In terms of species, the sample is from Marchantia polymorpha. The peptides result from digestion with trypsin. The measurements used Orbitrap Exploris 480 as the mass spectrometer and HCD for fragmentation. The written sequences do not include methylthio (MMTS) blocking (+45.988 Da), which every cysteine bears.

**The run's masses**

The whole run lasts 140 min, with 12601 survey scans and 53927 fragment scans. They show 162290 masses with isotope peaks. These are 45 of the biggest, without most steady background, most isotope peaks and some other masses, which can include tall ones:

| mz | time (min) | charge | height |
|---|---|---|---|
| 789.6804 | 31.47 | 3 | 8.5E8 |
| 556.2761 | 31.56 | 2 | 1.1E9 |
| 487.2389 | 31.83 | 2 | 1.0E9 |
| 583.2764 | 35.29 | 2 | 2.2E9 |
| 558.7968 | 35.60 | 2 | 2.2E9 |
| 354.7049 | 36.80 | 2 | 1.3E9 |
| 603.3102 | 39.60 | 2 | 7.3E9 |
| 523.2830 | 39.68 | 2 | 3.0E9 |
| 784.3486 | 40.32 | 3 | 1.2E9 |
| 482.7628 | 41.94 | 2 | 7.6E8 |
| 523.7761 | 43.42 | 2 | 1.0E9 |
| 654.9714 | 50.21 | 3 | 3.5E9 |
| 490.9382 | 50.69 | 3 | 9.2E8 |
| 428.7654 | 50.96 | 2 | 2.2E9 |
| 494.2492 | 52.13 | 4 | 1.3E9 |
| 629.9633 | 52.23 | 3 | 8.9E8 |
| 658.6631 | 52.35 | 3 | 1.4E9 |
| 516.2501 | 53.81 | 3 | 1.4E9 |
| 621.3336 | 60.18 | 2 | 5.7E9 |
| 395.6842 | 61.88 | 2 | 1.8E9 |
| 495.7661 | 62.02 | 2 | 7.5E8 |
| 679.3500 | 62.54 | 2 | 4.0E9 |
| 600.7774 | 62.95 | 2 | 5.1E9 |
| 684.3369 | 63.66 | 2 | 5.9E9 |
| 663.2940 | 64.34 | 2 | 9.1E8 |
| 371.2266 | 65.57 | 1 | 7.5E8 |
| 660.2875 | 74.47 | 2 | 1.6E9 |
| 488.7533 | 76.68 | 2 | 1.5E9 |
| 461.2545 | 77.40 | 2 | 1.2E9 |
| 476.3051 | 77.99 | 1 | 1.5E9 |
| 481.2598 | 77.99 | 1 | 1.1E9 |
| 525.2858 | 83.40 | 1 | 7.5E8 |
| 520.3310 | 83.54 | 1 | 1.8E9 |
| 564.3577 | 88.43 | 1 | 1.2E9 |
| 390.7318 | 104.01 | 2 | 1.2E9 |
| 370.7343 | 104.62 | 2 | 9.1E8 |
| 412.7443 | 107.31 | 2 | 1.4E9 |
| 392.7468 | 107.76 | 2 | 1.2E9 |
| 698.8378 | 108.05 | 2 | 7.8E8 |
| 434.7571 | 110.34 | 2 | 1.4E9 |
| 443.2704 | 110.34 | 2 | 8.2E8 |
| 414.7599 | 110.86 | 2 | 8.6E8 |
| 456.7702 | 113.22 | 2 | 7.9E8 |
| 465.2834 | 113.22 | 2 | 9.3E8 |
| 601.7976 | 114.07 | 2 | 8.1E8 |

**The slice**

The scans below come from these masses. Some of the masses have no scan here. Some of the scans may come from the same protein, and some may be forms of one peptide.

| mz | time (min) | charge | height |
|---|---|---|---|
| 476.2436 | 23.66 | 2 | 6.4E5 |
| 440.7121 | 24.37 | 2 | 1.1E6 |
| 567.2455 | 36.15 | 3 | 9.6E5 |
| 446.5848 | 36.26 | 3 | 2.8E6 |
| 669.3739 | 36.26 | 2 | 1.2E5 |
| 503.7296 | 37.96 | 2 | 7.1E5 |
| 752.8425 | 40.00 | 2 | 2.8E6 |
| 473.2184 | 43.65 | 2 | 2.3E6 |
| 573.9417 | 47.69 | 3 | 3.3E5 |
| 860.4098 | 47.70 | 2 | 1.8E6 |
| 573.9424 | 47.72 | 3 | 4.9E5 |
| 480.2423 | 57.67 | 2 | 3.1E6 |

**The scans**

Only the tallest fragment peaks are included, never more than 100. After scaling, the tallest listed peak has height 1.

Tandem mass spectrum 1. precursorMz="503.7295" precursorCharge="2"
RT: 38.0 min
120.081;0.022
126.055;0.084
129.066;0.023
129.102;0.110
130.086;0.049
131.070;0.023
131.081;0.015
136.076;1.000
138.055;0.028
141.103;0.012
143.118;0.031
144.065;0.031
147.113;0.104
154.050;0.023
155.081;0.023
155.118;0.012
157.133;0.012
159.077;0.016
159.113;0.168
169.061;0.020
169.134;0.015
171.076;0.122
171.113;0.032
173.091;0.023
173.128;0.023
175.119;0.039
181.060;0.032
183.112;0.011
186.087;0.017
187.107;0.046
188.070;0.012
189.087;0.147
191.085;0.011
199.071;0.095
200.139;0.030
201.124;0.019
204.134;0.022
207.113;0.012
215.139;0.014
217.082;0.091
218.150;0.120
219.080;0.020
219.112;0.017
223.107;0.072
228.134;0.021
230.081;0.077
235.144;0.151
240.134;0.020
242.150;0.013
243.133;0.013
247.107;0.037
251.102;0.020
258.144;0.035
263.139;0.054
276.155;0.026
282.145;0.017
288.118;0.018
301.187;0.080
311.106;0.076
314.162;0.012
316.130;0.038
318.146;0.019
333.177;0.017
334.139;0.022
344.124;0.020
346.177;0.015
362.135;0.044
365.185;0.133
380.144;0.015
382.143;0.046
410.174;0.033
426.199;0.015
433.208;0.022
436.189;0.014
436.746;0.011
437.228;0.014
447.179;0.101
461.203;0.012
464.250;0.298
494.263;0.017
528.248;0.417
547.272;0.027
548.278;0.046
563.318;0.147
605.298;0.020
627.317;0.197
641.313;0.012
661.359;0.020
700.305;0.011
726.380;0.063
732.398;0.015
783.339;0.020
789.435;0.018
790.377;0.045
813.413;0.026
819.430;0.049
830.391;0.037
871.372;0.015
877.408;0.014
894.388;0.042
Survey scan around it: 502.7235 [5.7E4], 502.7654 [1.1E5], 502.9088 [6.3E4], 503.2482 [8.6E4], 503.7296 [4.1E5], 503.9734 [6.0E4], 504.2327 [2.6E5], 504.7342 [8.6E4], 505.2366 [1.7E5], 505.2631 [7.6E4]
Rank 1: ESYVYM(ox)AK - 0.99
Assigned peaks:
| m/z | ion |
|---|---|
| 129.102 | y1-18 |
| 130.086 | y1-17 |
| 136.076 | imm Y |
| 147.113 | y1 |
| 189.087 | a2 |
| 191.085 | internal-M(ox)A-28 |
| 199.071 | b2-18 |
| 200.139 | y2-18 |
| 201.124 | y2-17 |
| 217.082 | b2 |
| 218.150 | y2 |
| 219.080 | internal-M(ox)A |
| 223.107 | internal-SY-28 |
| 235.144 | internal-YV-28 |
| 251.102 | internal-SY |
| 263.139 | internal-YV |
| 301.187 | y3-64 |
| 311.106 | internal-YM(ox) |
| 314.162 | y5(2+) |
| 362.135 | b3-18 |
| 365.185 | y3 |
| 380.144 | b3 |
| 382.143 | internal-YM(ox)A |
| 410.174 | internal-VYM(ox) |
| 426.199 | internal-YVY |
| 461.203 | b4-18 |
| 464.250 | y4-64 |
| 528.248 | y4 |
| 563.318 | y5-64 |
| 627.317 | y5 |
| 726.380 | y6-64 |
| 790.377 | y6 |
| 813.413 | y7-64 |
| 877.408 | y7 |

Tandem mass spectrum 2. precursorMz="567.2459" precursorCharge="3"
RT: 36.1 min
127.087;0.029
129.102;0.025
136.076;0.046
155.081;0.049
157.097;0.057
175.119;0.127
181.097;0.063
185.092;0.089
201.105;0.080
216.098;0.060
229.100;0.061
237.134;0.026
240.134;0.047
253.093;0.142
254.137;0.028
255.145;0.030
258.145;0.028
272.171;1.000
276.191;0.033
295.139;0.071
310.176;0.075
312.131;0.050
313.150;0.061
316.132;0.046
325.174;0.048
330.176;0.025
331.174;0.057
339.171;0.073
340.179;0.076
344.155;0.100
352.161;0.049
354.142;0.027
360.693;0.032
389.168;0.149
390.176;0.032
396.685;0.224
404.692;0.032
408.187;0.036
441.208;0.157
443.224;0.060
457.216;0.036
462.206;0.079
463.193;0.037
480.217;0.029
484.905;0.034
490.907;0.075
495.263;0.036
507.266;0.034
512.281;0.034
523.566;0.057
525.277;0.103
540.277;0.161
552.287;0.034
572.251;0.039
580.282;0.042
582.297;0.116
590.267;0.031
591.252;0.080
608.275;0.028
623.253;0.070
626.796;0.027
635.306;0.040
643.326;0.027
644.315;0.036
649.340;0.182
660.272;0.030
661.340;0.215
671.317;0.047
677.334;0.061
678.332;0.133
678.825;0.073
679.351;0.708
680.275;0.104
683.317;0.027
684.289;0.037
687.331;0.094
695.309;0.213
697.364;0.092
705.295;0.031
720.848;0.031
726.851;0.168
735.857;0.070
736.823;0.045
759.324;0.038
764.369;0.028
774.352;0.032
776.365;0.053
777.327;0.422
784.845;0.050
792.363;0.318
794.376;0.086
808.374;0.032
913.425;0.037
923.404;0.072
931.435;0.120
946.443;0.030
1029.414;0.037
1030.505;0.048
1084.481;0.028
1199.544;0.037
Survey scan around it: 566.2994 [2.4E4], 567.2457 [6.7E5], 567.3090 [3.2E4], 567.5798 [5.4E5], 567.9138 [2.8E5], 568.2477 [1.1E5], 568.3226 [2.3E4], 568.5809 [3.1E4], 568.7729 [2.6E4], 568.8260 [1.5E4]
Rank 1: MPSQQVHDPGPSS(ph)PR - 0.90 / MPSQQVHDPGPS(ph)SPR - 0.05
Same sequence; the site is what is uncertain.
Assigned peaks (top candidate):
| m/z | ion |
|---|---|
| 127.087 | internal-PG-28 |
| 155.081 | internal-PG |
| 157.097 | internal-PS-28 |
| 175.119 | y1 |
| 185.092 | internal-PS |
| 201.105 | a2 |
| 216.098 | internal-SQ |
| 229.100 | b2 |
| 237.134 | internal-VH |
| 253.093 | internal-HD |
| 255.145 | y2-17 |
| 272.171 | y2 |
| 295.139 | internal-PSQ-18 |
| 312.131 | y5(2+) |
| 313.150 | internal-PSQ |
| 316.132 | b3 |
| 340.179 | y7-98(2+) |
| 344.155 | internal-SQQ |
| 352.161 | internal-VHD |
| 389.168 | y7(2+) |
| 404.692 | b7(2+) |
| 441.208 | internal-PSQQ |
| 443.224 | internal-SQQV |
| 462.206 | b8(2+) |
| 480.217 | internal-QVHD |
| 523.566 | y14(3+) |
| 525.277 | y5-98 |
| 540.277 | internal-PSQQV |
| 572.251 | b5 |
| 582.297 | y6-98 |
| 623.253 | y5 |
| 643.326 | a6 |
| 671.317 | b6 |
| 677.334 | internal-PSQQVH |
| 679.351 | y7-98 |
| 680.275 | y6 |
| 684.289 | y12-17(2+) |
| 687.331 | y13-98(2+) |
| 735.857 | y14-98(2+) |
| 759.324 | y7-18 |
| 777.327 | y7 |
| 784.845 | y14(2+) |
| 794.376 | y8-98 |
| 808.374 | b7 |
| 923.404 | b8 |
| 931.435 | y9-98 |
| 1029.414 | y9 |
| 1030.505 | y10-98 |

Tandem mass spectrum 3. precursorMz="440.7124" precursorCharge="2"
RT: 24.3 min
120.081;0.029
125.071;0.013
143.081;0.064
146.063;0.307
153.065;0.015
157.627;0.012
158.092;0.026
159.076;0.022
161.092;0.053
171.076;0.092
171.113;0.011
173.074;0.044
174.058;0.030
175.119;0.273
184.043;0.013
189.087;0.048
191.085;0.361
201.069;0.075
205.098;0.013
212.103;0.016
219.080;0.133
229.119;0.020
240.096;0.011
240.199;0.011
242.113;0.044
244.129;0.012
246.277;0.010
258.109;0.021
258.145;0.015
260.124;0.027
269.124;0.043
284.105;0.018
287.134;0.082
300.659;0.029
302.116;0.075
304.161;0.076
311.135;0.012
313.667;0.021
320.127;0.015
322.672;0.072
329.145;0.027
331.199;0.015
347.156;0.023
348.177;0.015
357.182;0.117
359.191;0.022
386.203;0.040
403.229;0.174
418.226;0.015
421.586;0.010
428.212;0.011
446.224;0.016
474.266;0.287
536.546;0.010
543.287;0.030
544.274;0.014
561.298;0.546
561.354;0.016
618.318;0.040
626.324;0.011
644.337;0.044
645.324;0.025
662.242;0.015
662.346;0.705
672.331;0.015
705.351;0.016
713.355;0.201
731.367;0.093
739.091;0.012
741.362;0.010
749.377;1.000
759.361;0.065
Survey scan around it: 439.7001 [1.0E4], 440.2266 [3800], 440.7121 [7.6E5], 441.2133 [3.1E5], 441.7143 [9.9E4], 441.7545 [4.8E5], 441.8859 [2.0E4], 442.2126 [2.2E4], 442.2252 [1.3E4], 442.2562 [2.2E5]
Rank 1: MSTEKER - 0.80
Assigned peaks:
| m/z | ion |
|---|---|
| 158.092 | y1-17 |
| 161.092 | internal-ST-28 |
| 171.076 | internal-ST-18 |
| 175.119 | y1 |
| 189.087 | internal-ST |
| 191.085 | a2 |
| 201.069 | b2-18 |
| 219.080 | b2 |
| 258.145 | internal-EK |
| 287.134 | y2-17 |
| 302.116 | b3-18 |
| 304.161 | y2 |
| 320.127 | b3 |
| 322.672 | y5-18(2+) |
| 359.191 | internal-TEK |
| 446.224 | internal-STEK |
| 543.287 | y4-18 |
| 544.274 | y4-17 |
| 561.298 | y4 |
| 644.337 | y5-18 |
| 645.324 | y5-17 |
| 662.346 | y5 |
| 731.367 | y6-18 |
| 749.377 | y6 |

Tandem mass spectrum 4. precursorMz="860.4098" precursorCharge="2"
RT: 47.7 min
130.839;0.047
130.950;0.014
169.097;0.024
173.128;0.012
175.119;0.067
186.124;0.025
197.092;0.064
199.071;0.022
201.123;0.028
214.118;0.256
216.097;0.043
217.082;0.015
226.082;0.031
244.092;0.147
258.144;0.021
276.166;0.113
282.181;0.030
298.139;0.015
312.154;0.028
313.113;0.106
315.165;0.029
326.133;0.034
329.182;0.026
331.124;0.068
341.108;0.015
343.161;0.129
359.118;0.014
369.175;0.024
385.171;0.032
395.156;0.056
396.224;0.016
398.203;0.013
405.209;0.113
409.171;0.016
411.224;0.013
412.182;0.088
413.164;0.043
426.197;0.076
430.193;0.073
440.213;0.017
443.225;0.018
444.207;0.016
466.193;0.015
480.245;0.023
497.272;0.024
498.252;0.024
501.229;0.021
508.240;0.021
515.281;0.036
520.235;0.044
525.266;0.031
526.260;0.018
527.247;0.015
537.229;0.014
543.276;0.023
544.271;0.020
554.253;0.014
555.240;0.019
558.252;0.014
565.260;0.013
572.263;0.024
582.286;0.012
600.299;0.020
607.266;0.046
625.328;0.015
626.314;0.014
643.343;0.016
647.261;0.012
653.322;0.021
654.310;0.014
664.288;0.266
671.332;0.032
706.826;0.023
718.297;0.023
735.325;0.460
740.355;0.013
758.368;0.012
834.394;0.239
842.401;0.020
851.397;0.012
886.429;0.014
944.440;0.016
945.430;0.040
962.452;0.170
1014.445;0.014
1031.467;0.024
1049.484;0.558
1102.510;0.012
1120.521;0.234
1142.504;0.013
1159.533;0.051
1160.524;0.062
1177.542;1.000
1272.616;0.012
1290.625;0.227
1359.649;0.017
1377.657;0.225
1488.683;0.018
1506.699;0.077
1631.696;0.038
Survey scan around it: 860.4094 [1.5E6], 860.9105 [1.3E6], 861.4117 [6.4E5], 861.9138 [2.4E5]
Rank 1: VNESLGASQVAGSDETR - 0.99
Assigned peaks:
| m/z | ion |
|---|---|
| 173.128 | internal-SL-28 |
| 175.119 | y1 |
| 186.124 | a2 |
| 197.092 | b2-17 |
| 199.071 | internal-ES-18 |
| 201.123 | internal-SL |
| 214.118 | b2 |
| 216.097 | internal-SQ |
| 217.082 | internal-ES |
| 226.082 | internal-NE-18 |
| 244.092 | internal-NE |
| 258.144 | internal-SLG |
| 276.166 | y2 |
| 313.113 | internal-NES-18 |
| 315.165 | a3 |
| 326.133 | b3-17 |
| 329.182 | internal-SLGA |
| 331.124 | internal-NES |
| 343.161 | b3 |
| 405.209 | y3 |
| 412.182 | b4-18 |
| 413.164 | b4-17 |
| 430.193 | b4 |
| 444.207 | internal-NESL |
| 515.281 | a5 |
| 520.235 | y4 |
| 525.266 | b5-18 |
| 543.276 | b5 |
| 582.286 | b6-18 |
| 600.299 | b6 |
| 607.266 | y5 |
| 643.343 | a7 |
| 647.261 | y6-17 |
| 653.322 | b7-18 |
| 654.310 | b7-17 |
| 664.288 | y6 |
| 671.332 | b7 |
| 718.297 | y7-17 |
| 735.325 | y7 |
| 740.355 | b8-18 |
| 758.368 | b8 |
| 834.394 | y8 |
| 851.397 | precursor-18(2+) |
| 886.429 | b9 |
| 944.440 | y9-18 |
| 945.430 | y9-17 |
| 962.452 | y9 |
| 1031.467 | y10-18 |
| 1049.484 | y10 |
| 1102.510 | y11-18 |
| 1120.521 | y11 |
| 1159.533 | y12-18 |
| 1160.524 | y12-17 |
| 1177.542 | y12 |
| 1272.616 | y13-18 |
| 1290.625 | y13 |
| 1359.649 | y14-18 |
| 1377.657 | y14 |
| 1488.683 | y15-18 |
| 1506.699 | y15 |

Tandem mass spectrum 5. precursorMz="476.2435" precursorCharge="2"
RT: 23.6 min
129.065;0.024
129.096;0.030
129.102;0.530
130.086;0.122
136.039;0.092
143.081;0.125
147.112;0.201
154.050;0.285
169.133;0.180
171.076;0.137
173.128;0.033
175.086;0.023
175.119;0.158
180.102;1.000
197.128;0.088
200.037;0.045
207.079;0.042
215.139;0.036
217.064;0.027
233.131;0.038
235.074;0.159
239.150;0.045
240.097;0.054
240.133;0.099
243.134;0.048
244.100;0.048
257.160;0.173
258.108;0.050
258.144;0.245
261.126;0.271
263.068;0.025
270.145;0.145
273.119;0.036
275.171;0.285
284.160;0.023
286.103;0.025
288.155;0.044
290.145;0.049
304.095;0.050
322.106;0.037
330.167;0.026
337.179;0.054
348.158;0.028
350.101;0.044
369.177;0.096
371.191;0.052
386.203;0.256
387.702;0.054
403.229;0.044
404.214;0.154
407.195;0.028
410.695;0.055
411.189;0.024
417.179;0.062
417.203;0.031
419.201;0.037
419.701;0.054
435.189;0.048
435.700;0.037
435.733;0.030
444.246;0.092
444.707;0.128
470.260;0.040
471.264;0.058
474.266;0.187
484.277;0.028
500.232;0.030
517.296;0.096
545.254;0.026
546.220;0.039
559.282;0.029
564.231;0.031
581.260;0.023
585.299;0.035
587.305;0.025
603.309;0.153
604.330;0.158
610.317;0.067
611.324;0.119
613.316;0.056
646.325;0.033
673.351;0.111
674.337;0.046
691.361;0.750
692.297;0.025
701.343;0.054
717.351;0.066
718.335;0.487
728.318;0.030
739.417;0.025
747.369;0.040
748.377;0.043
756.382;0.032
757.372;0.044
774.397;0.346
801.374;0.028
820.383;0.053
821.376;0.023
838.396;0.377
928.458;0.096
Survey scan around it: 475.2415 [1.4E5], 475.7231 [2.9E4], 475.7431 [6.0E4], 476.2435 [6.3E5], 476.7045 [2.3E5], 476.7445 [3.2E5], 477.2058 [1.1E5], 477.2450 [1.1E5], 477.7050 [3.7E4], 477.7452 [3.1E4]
Rank 1: IM(ox)SSIEQK - 0.99
Assigned peaks:
| m/z | ion |
|---|---|
| 129.102 | y1-18 |
| 130.086 | y1-17 |
| 147.112 | y1 |
| 197.128 | b2-64 |
| 233.131 | a2 |
| 257.160 | y2-18 |
| 258.144 | y2-17 |
| 261.126 | b2 |
| 270.145 | internal-SSI-18 |
| 275.171 | y2 |
| 284.160 | b3-64 |
| 288.155 | internal-SSI |
| 304.095 | internal-M(ox)SS-18 |
| 322.106 | internal-M(ox)SS |
| 330.167 | internal-SIE |
| 337.179 | y6-18(2+) |
| 348.158 | b3 |
| 371.191 | b4-64 |
| 386.203 | y3-18 |
| 387.702 | y7-64(2+) |
| 404.214 | y3 |
| 407.195 | a4 |
| 410.695 | y7-18(2+) |
| 411.189 | y7-17(2+) |
| 417.179 | b4-18 |
| 419.701 | y7(2+) |
| 435.189 | b4 |
| 444.246 | precursor-64(2+) |
| 484.277 | b5-64 |
| 517.296 | y4 |
| 587.305 | y5-17 |
| 604.330 | y5 |
| 613.316 | b6-64 |
| 673.351 | y6-18 |
| 674.337 | y6-17 |
| 691.361 | y6 |
| 774.397 | y7-64 |
| 820.383 | y7-18 |
| 821.376 | y7-17 |
| 838.396 | y7 |

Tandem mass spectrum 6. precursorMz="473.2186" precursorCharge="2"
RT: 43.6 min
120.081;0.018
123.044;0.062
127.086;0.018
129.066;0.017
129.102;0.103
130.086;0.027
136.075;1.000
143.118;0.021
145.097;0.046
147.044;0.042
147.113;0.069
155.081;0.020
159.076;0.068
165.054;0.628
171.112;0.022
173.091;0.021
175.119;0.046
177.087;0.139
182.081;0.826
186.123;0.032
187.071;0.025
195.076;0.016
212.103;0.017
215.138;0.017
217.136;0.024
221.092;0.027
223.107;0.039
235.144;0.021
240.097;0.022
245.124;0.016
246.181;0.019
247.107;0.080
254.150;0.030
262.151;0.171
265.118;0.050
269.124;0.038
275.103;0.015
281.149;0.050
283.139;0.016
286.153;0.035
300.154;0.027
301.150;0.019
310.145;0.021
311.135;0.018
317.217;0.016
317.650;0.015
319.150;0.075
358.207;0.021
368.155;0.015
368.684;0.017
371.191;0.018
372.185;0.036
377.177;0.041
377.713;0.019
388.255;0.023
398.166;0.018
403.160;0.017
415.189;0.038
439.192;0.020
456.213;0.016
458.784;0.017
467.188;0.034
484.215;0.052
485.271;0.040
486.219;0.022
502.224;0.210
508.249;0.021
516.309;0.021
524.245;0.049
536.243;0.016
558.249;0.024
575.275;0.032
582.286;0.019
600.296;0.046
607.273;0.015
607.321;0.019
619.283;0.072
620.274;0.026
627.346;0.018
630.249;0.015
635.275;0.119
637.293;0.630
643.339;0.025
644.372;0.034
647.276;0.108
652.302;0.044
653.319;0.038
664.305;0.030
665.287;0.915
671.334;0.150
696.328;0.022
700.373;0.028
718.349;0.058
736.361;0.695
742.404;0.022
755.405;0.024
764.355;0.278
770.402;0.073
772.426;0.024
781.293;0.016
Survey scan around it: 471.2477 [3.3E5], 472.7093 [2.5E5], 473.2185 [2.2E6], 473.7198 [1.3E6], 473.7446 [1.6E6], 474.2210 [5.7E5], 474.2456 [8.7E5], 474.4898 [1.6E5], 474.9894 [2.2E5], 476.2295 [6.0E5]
Rank 1: ERESYVY - 0.95
Assigned peaks:
| m/z | ion |
|---|---|
| 136.075 | imm Y |
| 182.081 | y1 |
| 269.124 | b2-17 |
| 281.149 | y2 |
| 286.153 | b2 |
| 398.166 | b3-17 |
| 415.189 | b3 |
| 484.215 | b4-18 |
| 502.224 | b4 |
| 536.243 | internal-RESY |
| 637.293 | a5 |
| 647.276 | b5-18 |
| 665.287 | b5 |
| 736.361 | a6 |
| 764.355 | b6 |

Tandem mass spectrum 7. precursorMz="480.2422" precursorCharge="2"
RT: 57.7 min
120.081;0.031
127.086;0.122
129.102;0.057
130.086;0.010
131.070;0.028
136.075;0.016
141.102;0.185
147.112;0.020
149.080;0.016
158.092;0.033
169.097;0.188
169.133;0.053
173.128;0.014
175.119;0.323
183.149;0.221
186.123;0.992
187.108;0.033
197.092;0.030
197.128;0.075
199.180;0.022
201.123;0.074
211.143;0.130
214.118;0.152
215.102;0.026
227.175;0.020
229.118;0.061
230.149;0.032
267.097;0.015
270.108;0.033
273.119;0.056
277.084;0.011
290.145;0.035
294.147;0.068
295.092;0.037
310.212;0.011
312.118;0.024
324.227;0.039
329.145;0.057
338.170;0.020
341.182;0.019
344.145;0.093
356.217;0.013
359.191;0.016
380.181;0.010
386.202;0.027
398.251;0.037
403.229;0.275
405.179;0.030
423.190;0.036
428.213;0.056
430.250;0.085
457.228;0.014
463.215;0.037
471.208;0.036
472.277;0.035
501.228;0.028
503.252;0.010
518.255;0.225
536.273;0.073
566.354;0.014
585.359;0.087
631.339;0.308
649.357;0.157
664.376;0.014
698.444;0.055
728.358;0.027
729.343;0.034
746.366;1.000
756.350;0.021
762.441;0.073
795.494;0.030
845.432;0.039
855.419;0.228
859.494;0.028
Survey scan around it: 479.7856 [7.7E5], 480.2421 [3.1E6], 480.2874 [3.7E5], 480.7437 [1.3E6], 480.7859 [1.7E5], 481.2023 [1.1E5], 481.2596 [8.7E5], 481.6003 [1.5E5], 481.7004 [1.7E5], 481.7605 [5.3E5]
Rank 1: NVDIDLDR - 0.99
Assigned peaks:
| m/z | ion |
|---|---|
| 158.092 | y1-17 |
| 175.119 | y1 |
| 186.123 | a2 |
| 187.108 | internal-VD-28 |
| 197.092 | b2-17 |
| 201.123 | internal-DI-28 |
| 214.118 | b2 |
| 215.102 | internal-VD |
| 229.118 | internal-DI |
| 273.119 | y2-17 |
| 290.145 | y2 |
| 312.118 | b3-17 |
| 329.145 | b3 |
| 344.145 | internal-DID |
| 386.202 | y3-17 |
| 403.229 | y3 |
| 457.228 | internal-DIDL |
| 501.228 | y4-17 |
| 518.255 | y4 |
| 631.339 | y5 |
| 728.358 | y6-18 |
| 729.343 | y6-17 |
| 746.366 | y6 |
| 845.432 | y7 |
Probable co-eluting peptide: VPIIIEM(ox)K, charge 2, m/z 479.79; its peaks: y1 147.112, b2 197.128, y2 294.147, b3 310.212, y3 423.190, y4 536.273, y5 649.357, y6 762.441, y7 859.494

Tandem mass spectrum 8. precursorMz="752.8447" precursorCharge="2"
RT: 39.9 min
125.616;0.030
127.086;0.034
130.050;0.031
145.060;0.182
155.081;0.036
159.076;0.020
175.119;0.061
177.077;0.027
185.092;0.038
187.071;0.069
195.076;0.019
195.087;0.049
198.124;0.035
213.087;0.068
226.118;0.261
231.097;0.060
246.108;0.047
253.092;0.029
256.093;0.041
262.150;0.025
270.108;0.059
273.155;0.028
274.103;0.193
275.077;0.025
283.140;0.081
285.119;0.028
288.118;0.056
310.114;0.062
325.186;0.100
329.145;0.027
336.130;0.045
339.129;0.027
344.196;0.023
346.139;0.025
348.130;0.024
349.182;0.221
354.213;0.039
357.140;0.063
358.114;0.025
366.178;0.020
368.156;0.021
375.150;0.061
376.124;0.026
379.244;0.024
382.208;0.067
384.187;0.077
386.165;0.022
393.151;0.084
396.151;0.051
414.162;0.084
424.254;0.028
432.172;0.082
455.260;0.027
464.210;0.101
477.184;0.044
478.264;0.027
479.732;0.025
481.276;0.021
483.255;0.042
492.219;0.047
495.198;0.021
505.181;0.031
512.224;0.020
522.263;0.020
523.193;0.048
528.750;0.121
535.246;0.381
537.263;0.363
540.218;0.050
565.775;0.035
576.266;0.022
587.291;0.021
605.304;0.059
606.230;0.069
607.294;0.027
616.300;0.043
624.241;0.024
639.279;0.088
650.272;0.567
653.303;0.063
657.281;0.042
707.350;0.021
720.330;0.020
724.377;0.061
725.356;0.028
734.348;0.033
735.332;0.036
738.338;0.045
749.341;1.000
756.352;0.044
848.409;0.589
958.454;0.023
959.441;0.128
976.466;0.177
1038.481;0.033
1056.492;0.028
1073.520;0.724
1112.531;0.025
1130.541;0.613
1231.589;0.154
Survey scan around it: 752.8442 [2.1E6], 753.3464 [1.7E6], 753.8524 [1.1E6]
Rank 1: SGETGPQVVDADSSR - 0.99
Assigned peaks:
| m/z | ion |
|---|---|
| 127.086 | internal-GP-28 |
| 145.060 | b2 |
| 155.081 | internal-GP |
| 159.076 | internal-TG |
| 175.119 | y1 |
| 187.071 | internal-GE |
| 198.124 | internal-PQ-28 |
| 213.087 | internal-ET-18 |
| 226.118 | internal-PQ |
| 231.097 | internal-ET |
| 246.108 | a3 |
| 256.093 | b3-18 |
| 262.150 | y2 |
| 270.108 | internal-GET-18 |
| 274.103 | b3 |
| 283.140 | internal-GPQ |
| 288.118 | internal-GET |
| 325.186 | internal-PQV |
| 349.182 | y3 |
| 357.140 | b4-18 |
| 375.150 | b4 |
| 382.208 | internal-GPQV |
| 384.187 | internal-TGPQ |
| 414.162 | b5-18 |
| 424.254 | internal-PQVV |
| 432.172 | b5 |
| 464.210 | y4 |
| 479.732 | y9-18(2+) |
| 528.750 | y10-17(2+) |
| 535.246 | y5 |
| 537.263 | y10(2+) |
| 565.775 | y11(2+) |
| 607.294 | y12-18(2+) |
| 616.300 | y12(2+) |
| 650.272 | y6 |
| 657.281 | b7 |
| 738.338 | b8-18 |
| 749.341 | y7 |
| 756.352 | b8 |
| 848.409 | y8 |
| 958.454 | y9-18 |
| 959.441 | y9-17 |
| 976.466 | y9 |
| 1056.492 | y10-17 |
| 1073.520 | y10 |
| 1112.531 | y11-18 |
| 1130.541 | y11 |
| 1231.589 | y12 |

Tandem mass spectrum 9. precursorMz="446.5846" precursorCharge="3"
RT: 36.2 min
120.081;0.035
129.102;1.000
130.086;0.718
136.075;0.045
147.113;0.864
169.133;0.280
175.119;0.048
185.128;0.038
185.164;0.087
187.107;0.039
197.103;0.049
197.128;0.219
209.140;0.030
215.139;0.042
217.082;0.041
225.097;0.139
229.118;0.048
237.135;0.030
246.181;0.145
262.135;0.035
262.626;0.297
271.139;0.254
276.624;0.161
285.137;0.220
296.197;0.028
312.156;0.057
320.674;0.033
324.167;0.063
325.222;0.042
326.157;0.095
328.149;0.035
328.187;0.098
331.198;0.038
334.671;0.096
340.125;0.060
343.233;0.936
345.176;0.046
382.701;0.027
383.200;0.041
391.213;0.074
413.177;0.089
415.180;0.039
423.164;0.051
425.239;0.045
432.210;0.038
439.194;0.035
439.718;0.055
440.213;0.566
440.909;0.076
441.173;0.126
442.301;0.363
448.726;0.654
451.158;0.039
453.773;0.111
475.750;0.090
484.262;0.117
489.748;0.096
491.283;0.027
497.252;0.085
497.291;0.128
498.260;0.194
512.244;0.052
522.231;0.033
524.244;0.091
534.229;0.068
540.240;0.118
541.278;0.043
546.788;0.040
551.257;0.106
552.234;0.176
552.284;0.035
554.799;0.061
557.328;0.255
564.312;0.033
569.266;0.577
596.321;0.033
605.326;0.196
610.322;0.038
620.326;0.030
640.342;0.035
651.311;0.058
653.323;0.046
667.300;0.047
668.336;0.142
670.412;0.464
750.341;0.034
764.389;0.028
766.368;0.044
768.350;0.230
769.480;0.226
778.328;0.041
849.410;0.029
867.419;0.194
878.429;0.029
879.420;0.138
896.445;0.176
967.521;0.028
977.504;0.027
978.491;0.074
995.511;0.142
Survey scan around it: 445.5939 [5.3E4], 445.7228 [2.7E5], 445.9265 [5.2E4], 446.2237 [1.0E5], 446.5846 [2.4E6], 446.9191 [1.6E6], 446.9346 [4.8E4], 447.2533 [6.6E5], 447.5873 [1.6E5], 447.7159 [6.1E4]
Rank 1: KTDSHVIDVPVK - 0.99
Assigned peaks:
| m/z | ion |
|---|---|
| 129.102 | y1-18 |
| 130.086 | y1-17 |
| 147.113 | y1 |
| 169.133 | internal-VP-28 |
| 197.103 | internal-SH-28 |
| 197.128 | internal-VP |
| 209.140 | internal-HV-28 |
| 217.082 | internal-TD |
| 225.097 | internal-SH |
| 229.118 | internal-ID |
| 237.135 | internal-HV |
| 246.181 | y2 |
| 276.624 | b5-17(2+) |
| 285.137 | b5(2+) |
| 296.197 | internal-VPV |
| 312.156 | internal-DVP |
| 324.167 | internal-SHV |
| 325.222 | y3-18 |
| 326.157 | b6-17(2+) |
| 328.149 | b3-17 |
| 328.187 | internal-VID |
| 334.671 | b6(2+) |
| 340.125 | internal-DSH |
| 343.233 | y3 |
| 345.176 | b3 |
| 382.701 | b7-17(2+) |
| 391.213 | b7(2+) |
| 415.180 | b4-17 |
| 425.239 | internal-IDVP |
| 432.210 | b4 |
| 439.194 | internal-DSHV |
| 439.718 | b8-18(2+) |
| 440.213 | b8-17(2+) |
| 440.909 | precursor-17(3+) |
| 441.173 | internal-TDSH |
| 442.301 | y4 |
| 448.726 | b8(2+) |
| 453.773 | y8(2+) |
| 489.748 | b9-17(2+) |
| 497.291 | y9(2+) |
| 498.260 | b9(2+) |
| 546.788 | b10(2+) |
| 551.257 | b5-18 |
| 552.234 | b5-17 |
| 554.799 | y10(2+) |
| 557.328 | y5 |
| 569.266 | b5 |
| 596.321 | b11(2+) |
| 605.326 | y11(2+) |
| 640.342 | a6 |
| 651.311 | b6-17 |
| 668.336 | b6 |
| 670.412 | y6 |
| 764.389 | b7-17 |
| 769.480 | y7 |
| 878.429 | b8-18 |
| 879.420 | b8-17 |
| 896.445 | b8 |
| 967.521 | a9 |
| 977.504 | b9-18 |
| 978.491 | b9-17 |
| 995.511 | b9 |

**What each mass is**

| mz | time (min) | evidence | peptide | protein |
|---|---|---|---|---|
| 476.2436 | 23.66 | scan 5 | IM(ox)SSIEQK | 14-3-3 domain-containing protein (A0AAF6BZG6) |
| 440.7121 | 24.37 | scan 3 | MSTEKER (uncertain) | 14-3-3 domain-containing protein (A0AAF6BZG6), if the peptide is right |
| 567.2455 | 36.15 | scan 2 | MPSQQVHDPGPSS(ph)PR (site uncertain) | Uncharacterized protein (A0A176VFG5) |
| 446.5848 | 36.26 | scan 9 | KTDSHVIDVPVK | Uncharacterized protein (A0A176VFG5) |
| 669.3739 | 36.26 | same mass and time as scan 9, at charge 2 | KTDSHVIDVPVK | Uncharacterized protein (A0A176VFG5) |
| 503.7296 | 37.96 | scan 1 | ESYVYM(ox)AK | 14-3-3 domain-containing protein (A0AAF6BZG6) |
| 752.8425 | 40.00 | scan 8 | SGETGPQVVDADSSR | Uncharacterized protein (A0A176VFG5) |
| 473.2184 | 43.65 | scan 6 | ERESYVY | 14-3-3 domain-containing protein (A0AAF6BZG6) |
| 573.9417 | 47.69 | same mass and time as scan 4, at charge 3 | VNESLGASQVAGSDETR | Uncharacterized protein (A0A176VFG5) |
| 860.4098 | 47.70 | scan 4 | VNESLGASQVAGSDETR | Uncharacterized protein (A0A176VFG5) |
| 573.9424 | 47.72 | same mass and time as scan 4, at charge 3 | VNESLGASQVAGSDETR | Uncharacterized protein (A0A176VFG5) |
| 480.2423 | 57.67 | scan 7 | NVDIDLDR | Uncharacterized protein (A0A176VFG5) |

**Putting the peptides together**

- Scans 1, 5 and 6: 3 peptides of 14-3-3 domain-containing protein (Mp_7g14230, A0AAF6BZG6). These scans cover residues 6-15 and 65-72 of its 264 residues. Scan 3 may belong here too.
- Scans 2, 4, 7, 8 and 9: 5 peptides of Uncharacterized protein (AXG93_1847s1050, A0A176VFG5). These scans cover residues 55-62, 66-80, 84-115 and 160-171 of its 433 residues.